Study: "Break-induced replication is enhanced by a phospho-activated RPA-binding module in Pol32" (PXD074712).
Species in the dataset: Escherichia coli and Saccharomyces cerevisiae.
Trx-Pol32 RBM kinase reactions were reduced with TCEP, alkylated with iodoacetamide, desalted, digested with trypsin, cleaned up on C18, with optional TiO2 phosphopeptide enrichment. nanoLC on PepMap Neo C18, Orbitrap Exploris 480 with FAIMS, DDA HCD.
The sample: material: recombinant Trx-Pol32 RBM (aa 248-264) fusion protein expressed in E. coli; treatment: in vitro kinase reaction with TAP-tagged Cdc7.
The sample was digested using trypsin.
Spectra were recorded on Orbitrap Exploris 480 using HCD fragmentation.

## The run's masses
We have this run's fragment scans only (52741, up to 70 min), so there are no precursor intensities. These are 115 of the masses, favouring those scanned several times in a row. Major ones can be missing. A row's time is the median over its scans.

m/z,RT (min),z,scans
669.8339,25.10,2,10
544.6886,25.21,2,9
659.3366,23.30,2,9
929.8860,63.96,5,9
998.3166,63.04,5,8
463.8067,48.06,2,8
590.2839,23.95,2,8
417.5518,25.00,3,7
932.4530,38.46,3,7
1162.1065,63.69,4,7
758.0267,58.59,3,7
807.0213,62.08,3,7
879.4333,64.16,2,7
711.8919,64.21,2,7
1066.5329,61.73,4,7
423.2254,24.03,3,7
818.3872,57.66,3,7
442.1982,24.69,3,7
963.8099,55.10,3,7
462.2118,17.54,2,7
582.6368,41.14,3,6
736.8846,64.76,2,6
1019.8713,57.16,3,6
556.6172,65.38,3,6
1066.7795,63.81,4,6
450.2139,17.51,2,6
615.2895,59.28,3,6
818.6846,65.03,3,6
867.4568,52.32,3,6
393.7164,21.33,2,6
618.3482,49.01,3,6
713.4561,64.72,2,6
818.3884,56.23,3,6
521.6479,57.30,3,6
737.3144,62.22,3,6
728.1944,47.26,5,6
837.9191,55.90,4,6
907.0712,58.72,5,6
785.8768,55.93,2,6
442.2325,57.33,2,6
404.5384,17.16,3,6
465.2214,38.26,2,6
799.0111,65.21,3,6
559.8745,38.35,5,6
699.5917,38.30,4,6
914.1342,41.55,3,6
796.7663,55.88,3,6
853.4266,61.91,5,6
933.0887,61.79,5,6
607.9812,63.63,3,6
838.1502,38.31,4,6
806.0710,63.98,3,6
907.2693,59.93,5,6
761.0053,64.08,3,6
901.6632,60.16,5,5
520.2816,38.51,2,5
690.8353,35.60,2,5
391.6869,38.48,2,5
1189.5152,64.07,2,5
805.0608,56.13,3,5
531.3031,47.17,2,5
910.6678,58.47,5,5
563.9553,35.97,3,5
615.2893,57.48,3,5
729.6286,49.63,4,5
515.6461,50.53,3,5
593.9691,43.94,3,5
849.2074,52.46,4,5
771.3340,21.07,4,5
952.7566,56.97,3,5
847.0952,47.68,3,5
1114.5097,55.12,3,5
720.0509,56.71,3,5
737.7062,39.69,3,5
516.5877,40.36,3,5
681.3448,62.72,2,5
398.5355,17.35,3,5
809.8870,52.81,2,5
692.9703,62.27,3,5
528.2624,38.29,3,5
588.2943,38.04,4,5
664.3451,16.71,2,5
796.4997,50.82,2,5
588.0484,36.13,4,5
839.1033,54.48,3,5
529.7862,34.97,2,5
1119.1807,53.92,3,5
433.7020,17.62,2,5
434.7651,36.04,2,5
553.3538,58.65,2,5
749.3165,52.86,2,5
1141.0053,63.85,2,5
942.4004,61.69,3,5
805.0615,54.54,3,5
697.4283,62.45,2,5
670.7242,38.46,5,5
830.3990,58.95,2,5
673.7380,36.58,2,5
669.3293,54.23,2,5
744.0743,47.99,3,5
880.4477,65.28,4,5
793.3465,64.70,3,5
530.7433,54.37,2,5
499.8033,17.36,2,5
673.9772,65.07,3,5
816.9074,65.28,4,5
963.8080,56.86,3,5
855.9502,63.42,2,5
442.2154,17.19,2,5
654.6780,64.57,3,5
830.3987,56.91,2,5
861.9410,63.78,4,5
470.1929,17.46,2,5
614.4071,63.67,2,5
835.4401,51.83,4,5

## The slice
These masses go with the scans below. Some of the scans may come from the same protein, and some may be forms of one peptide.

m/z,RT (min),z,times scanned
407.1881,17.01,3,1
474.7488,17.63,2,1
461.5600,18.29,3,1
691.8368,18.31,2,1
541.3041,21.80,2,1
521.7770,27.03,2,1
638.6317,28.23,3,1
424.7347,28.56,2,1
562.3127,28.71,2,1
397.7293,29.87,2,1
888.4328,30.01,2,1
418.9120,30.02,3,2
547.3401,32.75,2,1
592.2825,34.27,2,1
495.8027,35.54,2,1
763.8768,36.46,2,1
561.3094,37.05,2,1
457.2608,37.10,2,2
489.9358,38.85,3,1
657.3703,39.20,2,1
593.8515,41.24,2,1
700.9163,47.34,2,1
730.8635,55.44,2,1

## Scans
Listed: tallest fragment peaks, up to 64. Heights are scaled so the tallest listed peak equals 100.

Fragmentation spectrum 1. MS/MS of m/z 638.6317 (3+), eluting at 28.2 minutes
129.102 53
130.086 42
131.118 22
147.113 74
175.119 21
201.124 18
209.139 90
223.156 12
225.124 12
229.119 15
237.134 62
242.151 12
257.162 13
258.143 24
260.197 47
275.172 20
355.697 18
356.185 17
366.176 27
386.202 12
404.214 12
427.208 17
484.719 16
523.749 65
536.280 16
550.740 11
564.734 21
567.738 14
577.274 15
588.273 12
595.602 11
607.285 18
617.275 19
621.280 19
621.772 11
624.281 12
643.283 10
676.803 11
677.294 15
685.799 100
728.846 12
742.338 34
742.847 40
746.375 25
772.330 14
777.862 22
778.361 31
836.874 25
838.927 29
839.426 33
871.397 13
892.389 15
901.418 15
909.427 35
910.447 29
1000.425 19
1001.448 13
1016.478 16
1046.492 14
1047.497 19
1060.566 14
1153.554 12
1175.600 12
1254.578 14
Top hit: IQDATMTHDDLHFVDR - 90%
Peak annotations:
175.119 y1
536.280 y4
1016.478 y8
1153.554 y9
577.274 y9++
1254.578 y10
836.874 y14++
242.151 b2
564.734 b10++
621.280 b11++
892.389 y15-NH3++
225.124 b2-NH3
643.283 b6-NH3

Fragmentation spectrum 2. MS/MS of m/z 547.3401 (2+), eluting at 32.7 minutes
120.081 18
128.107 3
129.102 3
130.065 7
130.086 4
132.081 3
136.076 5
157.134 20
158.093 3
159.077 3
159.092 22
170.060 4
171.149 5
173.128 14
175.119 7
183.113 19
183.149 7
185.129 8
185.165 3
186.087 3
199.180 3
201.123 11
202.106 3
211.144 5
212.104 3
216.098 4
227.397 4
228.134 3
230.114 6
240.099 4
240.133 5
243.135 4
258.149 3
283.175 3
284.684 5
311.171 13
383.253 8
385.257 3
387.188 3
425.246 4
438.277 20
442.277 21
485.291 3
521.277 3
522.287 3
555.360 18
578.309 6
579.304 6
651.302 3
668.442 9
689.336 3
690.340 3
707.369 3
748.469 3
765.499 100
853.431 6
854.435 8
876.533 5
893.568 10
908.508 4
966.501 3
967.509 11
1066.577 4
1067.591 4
Top hit: VTQPIIGPLR - 99%
Peak annotations:
175.119 y1
385.257 y3
442.277 y4
555.360 y5
668.442 y6
765.499 y7
383.253 y7++
893.568 y8
201.123 b2
158.093 y1-NH3
425.246 y4-NH3
748.469 y7-NH3
876.533 y8-NH3
183.113 b2-H2O
311.171 b3-H2O
522.287 b5-NH3
173.128 a2
183.149 PI-CO internal
211.144 PI internal
212.104 TQ-H2O internal
230.114 TQ internal

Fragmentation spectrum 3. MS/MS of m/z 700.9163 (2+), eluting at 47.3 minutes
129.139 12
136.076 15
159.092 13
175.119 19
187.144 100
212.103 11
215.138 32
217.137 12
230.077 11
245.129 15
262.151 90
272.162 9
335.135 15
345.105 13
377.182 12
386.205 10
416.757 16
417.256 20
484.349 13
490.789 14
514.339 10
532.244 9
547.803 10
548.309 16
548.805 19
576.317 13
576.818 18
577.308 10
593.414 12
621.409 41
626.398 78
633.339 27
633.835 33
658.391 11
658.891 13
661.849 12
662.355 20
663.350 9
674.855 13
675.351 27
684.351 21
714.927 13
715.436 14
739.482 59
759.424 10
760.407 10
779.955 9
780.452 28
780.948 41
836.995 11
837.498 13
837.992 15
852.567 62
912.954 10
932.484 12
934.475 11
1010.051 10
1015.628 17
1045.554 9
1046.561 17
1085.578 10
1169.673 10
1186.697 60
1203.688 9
Top hit: TIGNYILPAVIAR - 99%
Peak annotations:
175.119 y1
626.398 y6
739.482 y7
852.567 y8
1015.628 y9
1186.697 y11
215.138 b2
272.162 b3
386.205 b4
662.355 b6
1169.673 y11-NH3
532.244 b5-NH3
187.144 a2
335.135 GNY internal
136.076 Y immonium

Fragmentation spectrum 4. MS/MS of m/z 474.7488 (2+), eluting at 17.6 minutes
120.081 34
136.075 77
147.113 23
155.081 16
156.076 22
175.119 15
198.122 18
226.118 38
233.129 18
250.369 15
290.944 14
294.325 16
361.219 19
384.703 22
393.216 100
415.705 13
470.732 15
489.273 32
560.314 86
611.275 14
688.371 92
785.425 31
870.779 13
Top hit: YPQAQVSR - 99%
Peak annotations:
175.119 y1
361.219 y3
489.273 y4
560.314 y5
688.371 y6
785.425 y7
393.216 y7++
384.703 y7-NH3++
233.129 a2
198.122 PQ-CO internal
226.118 PQ internal
136.075 Y immonium

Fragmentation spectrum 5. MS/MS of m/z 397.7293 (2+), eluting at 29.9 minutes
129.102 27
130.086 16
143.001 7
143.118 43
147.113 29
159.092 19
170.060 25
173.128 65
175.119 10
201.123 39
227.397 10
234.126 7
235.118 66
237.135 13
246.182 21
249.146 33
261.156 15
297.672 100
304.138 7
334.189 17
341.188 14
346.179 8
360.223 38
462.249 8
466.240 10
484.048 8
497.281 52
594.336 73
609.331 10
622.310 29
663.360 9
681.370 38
Top hit: ISPHVNK - 99%
Peak annotations:
147.113 y1
261.156 y2
360.223 y3
497.281 y4
249.146 y4++
594.336 y5
297.672 y5++
681.370 y6
341.188 y6++
201.123 b2
129.102 y1-H2O
130.086 y1-NH3
663.360 y6-H2O
173.128 a2
235.118 PH internal
237.135 HV internal
334.189 PHV internal

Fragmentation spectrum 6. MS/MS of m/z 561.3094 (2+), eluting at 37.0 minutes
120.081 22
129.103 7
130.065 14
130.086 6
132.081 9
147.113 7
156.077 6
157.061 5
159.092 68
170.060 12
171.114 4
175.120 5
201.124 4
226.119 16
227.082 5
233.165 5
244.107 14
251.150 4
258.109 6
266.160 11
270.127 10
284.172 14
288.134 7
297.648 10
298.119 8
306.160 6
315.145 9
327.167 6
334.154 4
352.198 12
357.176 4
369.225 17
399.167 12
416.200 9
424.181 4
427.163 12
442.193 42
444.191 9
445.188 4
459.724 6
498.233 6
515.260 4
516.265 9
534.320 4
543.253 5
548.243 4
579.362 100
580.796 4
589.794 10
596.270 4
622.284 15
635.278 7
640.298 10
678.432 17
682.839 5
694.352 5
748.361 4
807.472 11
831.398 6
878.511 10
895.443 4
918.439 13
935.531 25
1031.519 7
Top hit: WGAEVPLPPR - 99%
Peak annotations:
175.120 y1
369.225 y3
579.362 y5
678.432 y6
807.472 y7
878.511 y8
935.531 y9
244.107 b2
315.145 b3
444.191 b4
543.253 b5
352.198 y3-NH3
515.260 a5
258.109 GAE internal
357.176 GAEV internal
159.092 W immonium

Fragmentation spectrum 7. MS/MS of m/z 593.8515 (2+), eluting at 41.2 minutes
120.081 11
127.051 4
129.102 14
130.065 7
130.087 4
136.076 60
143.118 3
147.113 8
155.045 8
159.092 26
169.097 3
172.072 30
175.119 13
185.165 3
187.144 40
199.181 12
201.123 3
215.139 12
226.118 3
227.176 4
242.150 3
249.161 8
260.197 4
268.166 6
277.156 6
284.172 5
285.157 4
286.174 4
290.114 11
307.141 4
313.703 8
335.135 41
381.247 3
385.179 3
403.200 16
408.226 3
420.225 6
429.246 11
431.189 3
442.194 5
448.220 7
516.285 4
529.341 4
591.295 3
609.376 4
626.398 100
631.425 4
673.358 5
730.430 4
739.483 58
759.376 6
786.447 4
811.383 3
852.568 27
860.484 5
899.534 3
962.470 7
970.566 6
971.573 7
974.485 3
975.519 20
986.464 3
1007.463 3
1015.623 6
Relative to scan 3, the neutral mass is about 214.13 Da lighter. The peaks in common include that scan's y1, y6, y7, y8 and y9. Shifted by that mass: scan 3's b4 to 172.072 (b2 here), b6 to 448.220 (b4 here).
Top hit: GNYILPAVIAR - 99%
Peak annotations:
175.119 y1
529.341 y5
626.398 y6
313.703 y6++
739.483 y7
852.568 y8
1015.623 y9
172.072 b2
335.135 b3
448.220 b4
609.376 y6-NH3
155.045 b2-NH3
431.189 b4-NH3
307.141 a3
420.225 a4
169.097 PA internal
199.181 IL-CO internal
227.176 IL internal
249.161 YI-CO internal
268.166 PAV internal
277.156 YI internal
381.247 LPAV internal
136.076 Y immonium

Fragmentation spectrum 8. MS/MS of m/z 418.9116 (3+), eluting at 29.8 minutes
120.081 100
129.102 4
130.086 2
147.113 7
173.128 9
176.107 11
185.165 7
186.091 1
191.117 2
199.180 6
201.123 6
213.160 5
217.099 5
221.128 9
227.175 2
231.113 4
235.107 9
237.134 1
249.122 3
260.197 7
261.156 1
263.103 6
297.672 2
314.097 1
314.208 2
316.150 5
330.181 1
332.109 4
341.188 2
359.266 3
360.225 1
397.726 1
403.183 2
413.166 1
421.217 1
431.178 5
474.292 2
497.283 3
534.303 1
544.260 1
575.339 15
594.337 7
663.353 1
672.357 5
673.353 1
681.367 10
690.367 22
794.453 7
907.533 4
Against scan 5, the neutral mass is about 460.27 Da heavier. The peaks in common include that scan's y1, y2, y3, y4, y5, y5++, y6 and y6++.
Top hit: FTVLISPHVNK - 99%
Peak annotations:
147.113 y1
261.156 y2
360.225 y3
497.283 y4
594.337 y5
297.672 y5++
681.367 y6
341.188 y6++
794.453 y7
397.726 y7++
907.533 y8
249.122 b2
129.102 y1-H2O
130.086 y1-NH3
663.353 y6-H2O
231.113 b2-H2O
330.181 b3-H2O
221.128 a2
173.128 TV-CO internal
185.165 VL-CO internal
199.180 LI-CO internal
201.123 TV internal
213.160 VL internal
227.175 LI internal
237.134 HV internal
314.208 TVL internal
421.217 SPHV internal
120.081 F immonium

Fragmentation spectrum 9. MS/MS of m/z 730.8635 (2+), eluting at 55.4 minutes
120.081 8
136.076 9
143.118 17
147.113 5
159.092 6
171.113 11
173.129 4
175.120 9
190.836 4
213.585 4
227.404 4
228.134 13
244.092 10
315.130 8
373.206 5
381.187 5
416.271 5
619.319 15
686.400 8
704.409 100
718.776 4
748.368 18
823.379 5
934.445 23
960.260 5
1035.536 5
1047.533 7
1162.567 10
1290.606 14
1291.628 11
Top hit: VAGADLWEELMAR - 99%
Peak annotations:
175.120 y1
619.319 y5
748.368 y6
934.445 y7
1047.533 y8
1162.567 y9
1290.606 y11
171.113 b2
228.134 b3
143.118 a2
244.092 GAD internal
315.130 AGAD internal
159.092 W immonium

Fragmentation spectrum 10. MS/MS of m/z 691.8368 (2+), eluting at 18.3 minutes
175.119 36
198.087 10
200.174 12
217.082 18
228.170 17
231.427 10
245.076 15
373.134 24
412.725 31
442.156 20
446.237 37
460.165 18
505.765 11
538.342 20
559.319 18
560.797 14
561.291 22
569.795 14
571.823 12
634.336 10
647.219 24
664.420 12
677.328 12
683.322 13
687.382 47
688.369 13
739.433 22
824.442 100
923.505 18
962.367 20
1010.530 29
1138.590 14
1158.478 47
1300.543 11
Top hit: DEQSVHQIAAER - 99%
Peak annotations:
175.119 y1
446.237 y4
559.319 y5
687.382 y6
824.442 y7
412.725 y7++
923.505 y8
1010.530 y9
505.765 y9++
1138.590 y10
569.795 y10++
245.076 b2
373.134 b3
460.165 b4
560.797 y10-H2O++
561.291 y10-NH3++
442.156 b4-H2O
217.082 a2
683.322 p-NH3++

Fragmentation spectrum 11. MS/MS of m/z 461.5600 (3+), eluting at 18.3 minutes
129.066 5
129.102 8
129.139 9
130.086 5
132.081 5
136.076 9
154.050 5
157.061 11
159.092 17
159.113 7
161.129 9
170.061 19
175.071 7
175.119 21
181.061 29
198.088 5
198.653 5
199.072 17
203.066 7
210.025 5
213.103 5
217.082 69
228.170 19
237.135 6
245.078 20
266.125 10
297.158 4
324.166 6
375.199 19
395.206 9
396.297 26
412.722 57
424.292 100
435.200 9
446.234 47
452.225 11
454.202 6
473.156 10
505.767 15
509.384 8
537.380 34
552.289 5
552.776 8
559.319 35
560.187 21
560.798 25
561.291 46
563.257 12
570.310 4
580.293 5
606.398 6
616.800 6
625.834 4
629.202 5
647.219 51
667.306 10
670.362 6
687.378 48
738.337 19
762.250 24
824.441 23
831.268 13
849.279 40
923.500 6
The same neutral mass as scan 10, at another charge and at about the same time. Recurring here: scan 10's y1, y4, y5, y6, y7, y7++, y8 and y9++.
Top hit: DEQSVHQIAAER - 99%
Peak annotations:
175.119 y1
375.199 y3
446.234 y4
559.319 y5
687.378 y6
824.441 y7
412.722 y7++
923.500 y8
505.767 y9++
245.078 b2
670.362 y6-NH3
560.798 y10-H2O++
561.291 y10-NH3++
217.082 a2
324.166 SVH internal
452.225 QSVH internal

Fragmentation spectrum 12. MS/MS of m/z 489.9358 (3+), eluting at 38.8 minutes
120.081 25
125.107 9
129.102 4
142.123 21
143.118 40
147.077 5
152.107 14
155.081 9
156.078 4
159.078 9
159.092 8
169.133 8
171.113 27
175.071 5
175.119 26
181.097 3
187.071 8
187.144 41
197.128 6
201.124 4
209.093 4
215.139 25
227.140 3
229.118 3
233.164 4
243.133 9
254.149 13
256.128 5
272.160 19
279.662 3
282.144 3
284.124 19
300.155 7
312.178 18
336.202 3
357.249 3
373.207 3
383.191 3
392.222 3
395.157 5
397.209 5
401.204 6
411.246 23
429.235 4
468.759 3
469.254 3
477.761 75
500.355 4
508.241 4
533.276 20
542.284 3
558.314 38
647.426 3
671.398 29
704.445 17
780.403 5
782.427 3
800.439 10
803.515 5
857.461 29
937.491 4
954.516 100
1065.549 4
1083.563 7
Top hit: LTGLEPGELFVHR - 99%
Peak annotations:
175.119 y1
312.178 y2
411.246 y3
558.314 y4
279.662 y4++
671.398 y5
336.202 y5++
800.439 y6
857.461 y7
429.235 y7++
954.516 y8
477.761 y8++
1083.563 y9
542.284 y9++
215.139 b2
272.160 b3
782.427 y6-H2O
937.491 y8-NH3
468.759 y8-H2O++
1065.549 y9-H2O
533.276 y9-H2O++
197.128 b2-H2O
254.149 b3-H2O
187.144 a2
143.118 GL-CO internal
155.081 PG internal
159.078 TG internal
171.113 GL internal
187.071 GE internal
243.133 LE internal
282.144 GLE-H2O internal
284.124 EPG internal
300.155 GLE internal
397.209 GLEP internal
401.204 TGLE internal
120.081 F immonium
Another precursor seems to contribute: SSVGFLIVR (2+, m/z 489.29): b2 175.071, y4 500.355, y5 647.426, y6 704.445, y7 803.515

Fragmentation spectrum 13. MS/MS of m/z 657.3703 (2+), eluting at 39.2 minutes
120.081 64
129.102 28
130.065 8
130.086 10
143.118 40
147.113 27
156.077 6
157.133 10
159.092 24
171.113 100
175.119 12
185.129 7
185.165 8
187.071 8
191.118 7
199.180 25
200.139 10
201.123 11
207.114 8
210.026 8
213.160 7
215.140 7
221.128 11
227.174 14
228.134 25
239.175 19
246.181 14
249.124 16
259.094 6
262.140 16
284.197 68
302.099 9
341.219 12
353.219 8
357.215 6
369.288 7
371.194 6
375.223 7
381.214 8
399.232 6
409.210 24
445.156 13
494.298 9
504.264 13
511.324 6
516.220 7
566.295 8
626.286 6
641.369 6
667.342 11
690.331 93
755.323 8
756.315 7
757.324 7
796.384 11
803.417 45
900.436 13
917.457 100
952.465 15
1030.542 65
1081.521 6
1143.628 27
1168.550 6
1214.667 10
Top hit: VALLNIGEEEVK - 99%
Peak annotations:
147.113 y1
246.181 y2
375.223 y3
504.264 y4
690.331 y6
803.417 y7
917.457 y8
1030.542 y9
1143.628 y10
1214.667 y11
171.113 b2
284.197 b3
511.324 b5
129.102 y1-H2O
130.086 y1-NH3
357.215 y3-H2O
900.436 y8-NH3
494.298 b5-NH3
143.118 a2
157.133 AL-CO internal
185.129 AL internal
187.071 GE internal
199.180 LL-CO internal
200.139 LN-CO internal
227.174 LL internal
228.134 LN internal
259.094 EE internal
341.219 LLN internal
445.156 GEEE internal

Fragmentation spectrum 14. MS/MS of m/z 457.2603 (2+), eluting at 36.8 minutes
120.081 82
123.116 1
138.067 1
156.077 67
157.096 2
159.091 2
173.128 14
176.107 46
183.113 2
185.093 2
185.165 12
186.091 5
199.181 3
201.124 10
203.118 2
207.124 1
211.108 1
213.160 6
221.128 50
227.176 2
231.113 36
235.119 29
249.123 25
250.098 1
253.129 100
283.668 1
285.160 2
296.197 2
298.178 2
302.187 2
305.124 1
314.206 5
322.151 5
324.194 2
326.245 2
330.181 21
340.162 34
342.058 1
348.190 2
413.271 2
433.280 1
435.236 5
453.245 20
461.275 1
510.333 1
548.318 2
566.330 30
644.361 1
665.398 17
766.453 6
Compared with scan 8, this peptide measures about 341.21 Da lighter. The peaks in common include scan 8's b2. Moved by the same mass: scan 8's y4 to 156.077 (y1 here), y5 to 253.129 (y2 here), y6 to 340.162 (y3 here), y7 to 453.245 (y4 here), y8 to 566.330 (y5 here).
Top hit: FTVLISPH - 99%
Peak annotations:
156.077 y1
253.129 y2
340.162 y3
453.245 y4
566.330 y5
283.668 y5++
665.398 y6
766.453 y7
249.123 b2
348.190 b3
461.275 b4
138.067 y1-H2O
235.119 y2-H2O
322.151 y3-H2O
435.236 y4-H2O
548.318 y5-H2O
324.194 y6-H2O++
231.113 b2-H2O
330.181 b3-H2O
221.128 a2
433.280 a4
157.096 SP-CO internal
173.128 TV-CO internal
183.113 TV-H2O internal
185.093 SP internal
185.165 VL-CO internal
199.181 LI-CO internal
201.124 TV internal
213.160 VL internal
227.176 LI internal
296.197 TVL-H2O internal
298.178 ISP internal
314.206 TVL internal
326.245 VLI internal
120.081 F immonium

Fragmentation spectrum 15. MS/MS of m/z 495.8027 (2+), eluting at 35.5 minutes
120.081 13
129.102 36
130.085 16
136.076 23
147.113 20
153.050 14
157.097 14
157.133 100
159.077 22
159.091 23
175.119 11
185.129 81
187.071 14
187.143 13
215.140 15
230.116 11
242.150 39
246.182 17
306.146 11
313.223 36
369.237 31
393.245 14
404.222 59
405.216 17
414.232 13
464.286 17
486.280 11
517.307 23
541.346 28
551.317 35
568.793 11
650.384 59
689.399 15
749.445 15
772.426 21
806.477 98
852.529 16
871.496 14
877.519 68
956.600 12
Top hit: IAGVVSAFVK - 99%
Peak annotations:
147.113 y1
246.182 y2
393.245 y3
464.286 y4
551.317 y5
650.384 y6
749.445 y7
806.477 y8
877.519 y9
185.129 b2
242.150 b3
129.102 y1-H2O
130.085 y1-NH3
157.133 a2
157.097 GV internal
159.077 SA internal
306.146 SAF internal
405.216 VSAF internal
120.081 F immonium

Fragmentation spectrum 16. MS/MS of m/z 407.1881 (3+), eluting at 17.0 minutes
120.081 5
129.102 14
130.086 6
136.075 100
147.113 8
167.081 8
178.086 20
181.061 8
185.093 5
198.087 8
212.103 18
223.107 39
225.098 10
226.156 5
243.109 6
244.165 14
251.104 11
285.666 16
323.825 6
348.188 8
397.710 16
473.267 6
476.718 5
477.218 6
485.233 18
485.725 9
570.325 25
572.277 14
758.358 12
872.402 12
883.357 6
Top hit: YSPNWSHSNK - 99%
Peak annotations:
147.113 y1
348.188 y3
572.277 y5
758.358 y6
872.402 y7
485.233 y8++
323.825 y8+++
251.104 b2
129.102 y1-H2O
130.086 y1-NH3
476.718 y8-NH3++
223.107 a2
167.081 SP-H2O internal
185.093 SP internal
212.103 PN internal
225.098 SH internal
136.075 Y immonium

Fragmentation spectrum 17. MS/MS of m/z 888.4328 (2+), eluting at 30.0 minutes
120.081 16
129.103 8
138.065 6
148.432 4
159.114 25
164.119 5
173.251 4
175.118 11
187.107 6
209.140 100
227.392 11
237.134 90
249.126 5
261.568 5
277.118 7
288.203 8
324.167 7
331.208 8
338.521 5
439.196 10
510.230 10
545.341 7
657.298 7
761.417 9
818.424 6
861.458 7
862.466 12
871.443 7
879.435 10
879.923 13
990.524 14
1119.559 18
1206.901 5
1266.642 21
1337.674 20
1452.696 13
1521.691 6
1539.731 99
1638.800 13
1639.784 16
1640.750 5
Top hit: HVSDAFEQTSETIGVR - 99%
Peak annotations:
175.118 y1
331.208 y3
545.341 y5
761.417 y7
862.466 y8
990.524 y9
1119.559 y10
1266.642 y11
1337.674 y12
1452.696 y13
1539.731 y14
1638.800 y15
237.134 b2
324.167 b3
439.196 b4
510.230 b5
657.298 b6
209.140 a2
879.435 p-H2O++
879.923 p-NH3++
159.114 VS-CO internal
187.107 VS internal
249.126 FE-CO internal
277.118 FE internal
120.081 F immonium

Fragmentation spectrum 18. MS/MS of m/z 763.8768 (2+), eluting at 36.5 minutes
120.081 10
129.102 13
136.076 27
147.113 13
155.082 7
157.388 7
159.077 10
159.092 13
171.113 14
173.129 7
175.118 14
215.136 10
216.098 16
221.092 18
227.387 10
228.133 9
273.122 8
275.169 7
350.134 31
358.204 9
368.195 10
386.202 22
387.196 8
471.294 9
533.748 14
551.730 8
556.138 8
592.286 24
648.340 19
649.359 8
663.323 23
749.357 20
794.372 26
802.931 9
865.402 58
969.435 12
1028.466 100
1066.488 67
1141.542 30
Top hit: LGSQIYAMAGMQTR - 99%
Peak annotations:
175.118 y1
592.286 y5
663.323 y6
794.372 y7
865.402 y8
1028.466 y9
1141.542 y10
171.113 b2
386.202 b4
387.196 y3-NH3
368.195 b4-H2O
216.098 SQ internal
136.076 Y immonium

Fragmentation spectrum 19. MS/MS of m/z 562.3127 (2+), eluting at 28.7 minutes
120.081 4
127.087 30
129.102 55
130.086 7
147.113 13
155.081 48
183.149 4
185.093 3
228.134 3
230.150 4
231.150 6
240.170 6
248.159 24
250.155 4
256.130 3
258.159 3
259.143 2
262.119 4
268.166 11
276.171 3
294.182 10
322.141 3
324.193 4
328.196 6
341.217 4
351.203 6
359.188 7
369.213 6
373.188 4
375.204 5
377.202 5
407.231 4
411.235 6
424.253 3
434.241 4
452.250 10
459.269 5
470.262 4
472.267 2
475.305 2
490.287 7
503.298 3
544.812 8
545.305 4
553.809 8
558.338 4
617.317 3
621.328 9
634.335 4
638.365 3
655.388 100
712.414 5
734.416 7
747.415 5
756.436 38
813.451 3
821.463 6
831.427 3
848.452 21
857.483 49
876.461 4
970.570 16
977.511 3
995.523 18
Top hit: KFNLMLETK - 99%
Peak annotations:
147.113 y1
248.159 y2
377.202 y3
490.287 y4
621.328 y5
734.416 y6
848.452 y7
995.523 y8
276.171 b2
503.298 b4
634.335 b5
747.415 b6
876.461 b7
977.511 b8
129.102 y1-H2O
130.086 y1-NH3
230.150 y2-H2O
359.188 y3-H2O
831.427 y7-NH3
258.159 b2-H2O
259.143 b2-NH3
373.188 b3-NH3
617.317 b5-NH3
475.305 a4
375.204 FNL internal
120.081 F immonium
Another precursor seems to contribute: GPLTTPVGGGIR (2+, m/z 562.83): b2 155.081, b3 268.166, b4 369.213, y5 459.269, b5 470.262, y6 558.338, y7 655.388, y8 756.436, y9 857.483, y10 970.570

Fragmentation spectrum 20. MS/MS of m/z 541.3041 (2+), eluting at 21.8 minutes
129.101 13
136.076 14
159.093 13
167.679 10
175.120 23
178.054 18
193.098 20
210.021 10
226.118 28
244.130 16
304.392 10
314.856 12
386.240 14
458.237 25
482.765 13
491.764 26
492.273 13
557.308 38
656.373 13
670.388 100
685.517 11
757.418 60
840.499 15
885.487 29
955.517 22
Top hit: VPQTVVAPDR - 99%
Peak annotations:
175.120 y1
458.237 y4
557.308 y5
656.373 y6
757.418 y7
885.487 y8
491.764 y9++
482.765 y9-H2O++

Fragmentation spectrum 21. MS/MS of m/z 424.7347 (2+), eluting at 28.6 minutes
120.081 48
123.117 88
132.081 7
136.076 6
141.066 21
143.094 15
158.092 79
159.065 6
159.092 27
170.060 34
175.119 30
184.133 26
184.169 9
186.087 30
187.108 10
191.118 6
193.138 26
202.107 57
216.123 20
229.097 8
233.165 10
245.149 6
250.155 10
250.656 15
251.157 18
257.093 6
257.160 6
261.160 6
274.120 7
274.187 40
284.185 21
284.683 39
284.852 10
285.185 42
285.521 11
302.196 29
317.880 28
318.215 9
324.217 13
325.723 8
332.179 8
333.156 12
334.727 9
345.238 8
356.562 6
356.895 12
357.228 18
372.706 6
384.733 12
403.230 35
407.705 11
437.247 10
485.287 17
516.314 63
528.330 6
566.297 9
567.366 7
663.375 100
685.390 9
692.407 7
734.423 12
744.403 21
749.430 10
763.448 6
Top hit: NAFLEVR - 99%
Peak annotations:
175.119 y1
274.187 y2
403.230 y3
516.314 y4
663.375 y5
734.423 y6
186.087 b2
333.156 b3
257.160 y2-NH3
158.092 a2
120.081 F immonium

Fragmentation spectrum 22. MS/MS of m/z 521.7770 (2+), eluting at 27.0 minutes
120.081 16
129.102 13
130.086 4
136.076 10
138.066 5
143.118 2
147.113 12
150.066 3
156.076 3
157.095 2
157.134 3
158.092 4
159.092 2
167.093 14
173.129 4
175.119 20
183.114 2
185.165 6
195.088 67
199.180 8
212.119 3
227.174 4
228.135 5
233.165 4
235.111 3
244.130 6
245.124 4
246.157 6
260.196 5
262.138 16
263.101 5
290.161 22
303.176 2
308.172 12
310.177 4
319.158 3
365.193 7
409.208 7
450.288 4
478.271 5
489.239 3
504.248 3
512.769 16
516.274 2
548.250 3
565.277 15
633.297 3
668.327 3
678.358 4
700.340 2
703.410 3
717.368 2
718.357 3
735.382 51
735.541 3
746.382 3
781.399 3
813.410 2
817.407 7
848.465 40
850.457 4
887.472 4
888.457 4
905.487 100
Top hit: HGLGISCLSR - 99%
Peak annotations:
175.119 y1
565.277 y5
678.358 y6
735.382 y7
848.465 y8
905.487 y9
195.088 b2
308.172 b3
365.193 b4
478.271 b5
781.399 b8
158.092 y1-NH3
245.124 y2-NH3
548.250 y5-NH3
717.368 y7-H2O
718.357 y7-NH3
887.472 y9-H2O
888.457 y9-NH3
290.161 b3-H2O
167.093 a2
512.769 p-H2O++
228.135 GLG internal

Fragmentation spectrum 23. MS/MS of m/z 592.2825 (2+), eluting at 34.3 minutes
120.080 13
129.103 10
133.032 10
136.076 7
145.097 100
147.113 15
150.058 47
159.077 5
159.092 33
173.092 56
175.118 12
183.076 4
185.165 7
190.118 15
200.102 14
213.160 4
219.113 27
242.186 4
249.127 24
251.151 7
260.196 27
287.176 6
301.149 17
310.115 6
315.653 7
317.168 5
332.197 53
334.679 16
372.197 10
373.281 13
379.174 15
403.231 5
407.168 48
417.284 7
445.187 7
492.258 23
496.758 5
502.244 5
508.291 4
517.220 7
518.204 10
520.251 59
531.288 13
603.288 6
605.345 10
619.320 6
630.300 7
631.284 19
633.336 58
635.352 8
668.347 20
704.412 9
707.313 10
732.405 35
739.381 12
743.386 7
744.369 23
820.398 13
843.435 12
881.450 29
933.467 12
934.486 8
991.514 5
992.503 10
Top hit: (-17.03)-QFWAHQVER - 90%
Peak annotations:
175.118 y1
403.231 y3
531.288 y4
668.347 y5
334.679 y5++
739.381 y6
445.187 b3
120.080 F immonium
159.092 W immonium

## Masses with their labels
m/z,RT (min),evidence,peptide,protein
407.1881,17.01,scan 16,YSPNWSHSNK,cyoA
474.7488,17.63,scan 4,YPQAQVSR,wecG
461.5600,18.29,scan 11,DEQSVHQIAAER,yhhW
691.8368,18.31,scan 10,DEQSVHQIAAER,yhhW
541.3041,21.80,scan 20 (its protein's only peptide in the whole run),VPQTVVAPDR,yafS (rests on one peptide)
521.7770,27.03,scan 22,HGLGISCLSR,yeiE
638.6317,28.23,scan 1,IQDATMTHDDLHFVDR,mukF
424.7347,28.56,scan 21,NAFLEVR,prfA
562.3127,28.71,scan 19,KFNLMLETK,lpdA
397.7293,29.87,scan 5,ISPHVNK,rpsJ
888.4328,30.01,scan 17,HVSDAFEQTSETIGVR,mukF
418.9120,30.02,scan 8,FTVLISPHVNK,rpsJ
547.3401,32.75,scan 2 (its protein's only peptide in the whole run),VTQPIIGPLR,yggT (rests on one peptide)
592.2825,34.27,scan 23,(-17.03)-QFWAHQVER,mqo
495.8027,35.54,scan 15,IAGVVSAFVK,yagU
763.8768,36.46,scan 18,LGSQIYAMAGMQTR,cyoA
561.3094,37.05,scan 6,WGAEVPLPPR,yagU
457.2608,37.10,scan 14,FTVLISPH,rpsJ
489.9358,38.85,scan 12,LTGLEPGELFVHR,can
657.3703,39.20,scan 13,VALLNIGEEEVK,plsX
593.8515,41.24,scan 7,GNYILPAVIAR,yeiE
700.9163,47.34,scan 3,TIGNYILPAVIAR,yeiE
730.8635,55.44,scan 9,VAGADLWEELMAR,wecG

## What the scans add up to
- Scans 1 and 17: 2 peptides of Chromosome partition protein MukF (mukF, Q8XDG2). These scans cover residues 58-73 and 236-251 of its 440 residues.
- Scans 3, 7 and 22: 3 peptides of Uncharacterized HTH-type transcriptional regulator YeiE (yeiE, P0ACR6). These scans cover residues 98-110 and 230-239 of its 293 residues.
- Scans 4 and 9: 2 peptides of UDP-N-acetyl-D-mannosaminuronic acid transferase (wecG, P27836). These scans cover residues 83-103 of its 246 residues.
- Scans 5, 8 and 14: 3 peptides of Small ribosomal subunit protein uS10 (rpsJ, P0A7R7). These scans cover residues 49-59 of its 103 residues.
- Scans 6 and 15: 2 peptides of Inner membrane protein YagU (yagU, P0AAA2). These scans cover residues 23-42 of its 204 residues.
- Scans 16 and 18: 2 peptides of Cytochrome bo(3) ubiquinol oxidase subunit 2 (cyoA, P0ABJ1). These scans cover residues 78-87 and 179-192 of its 315 residues.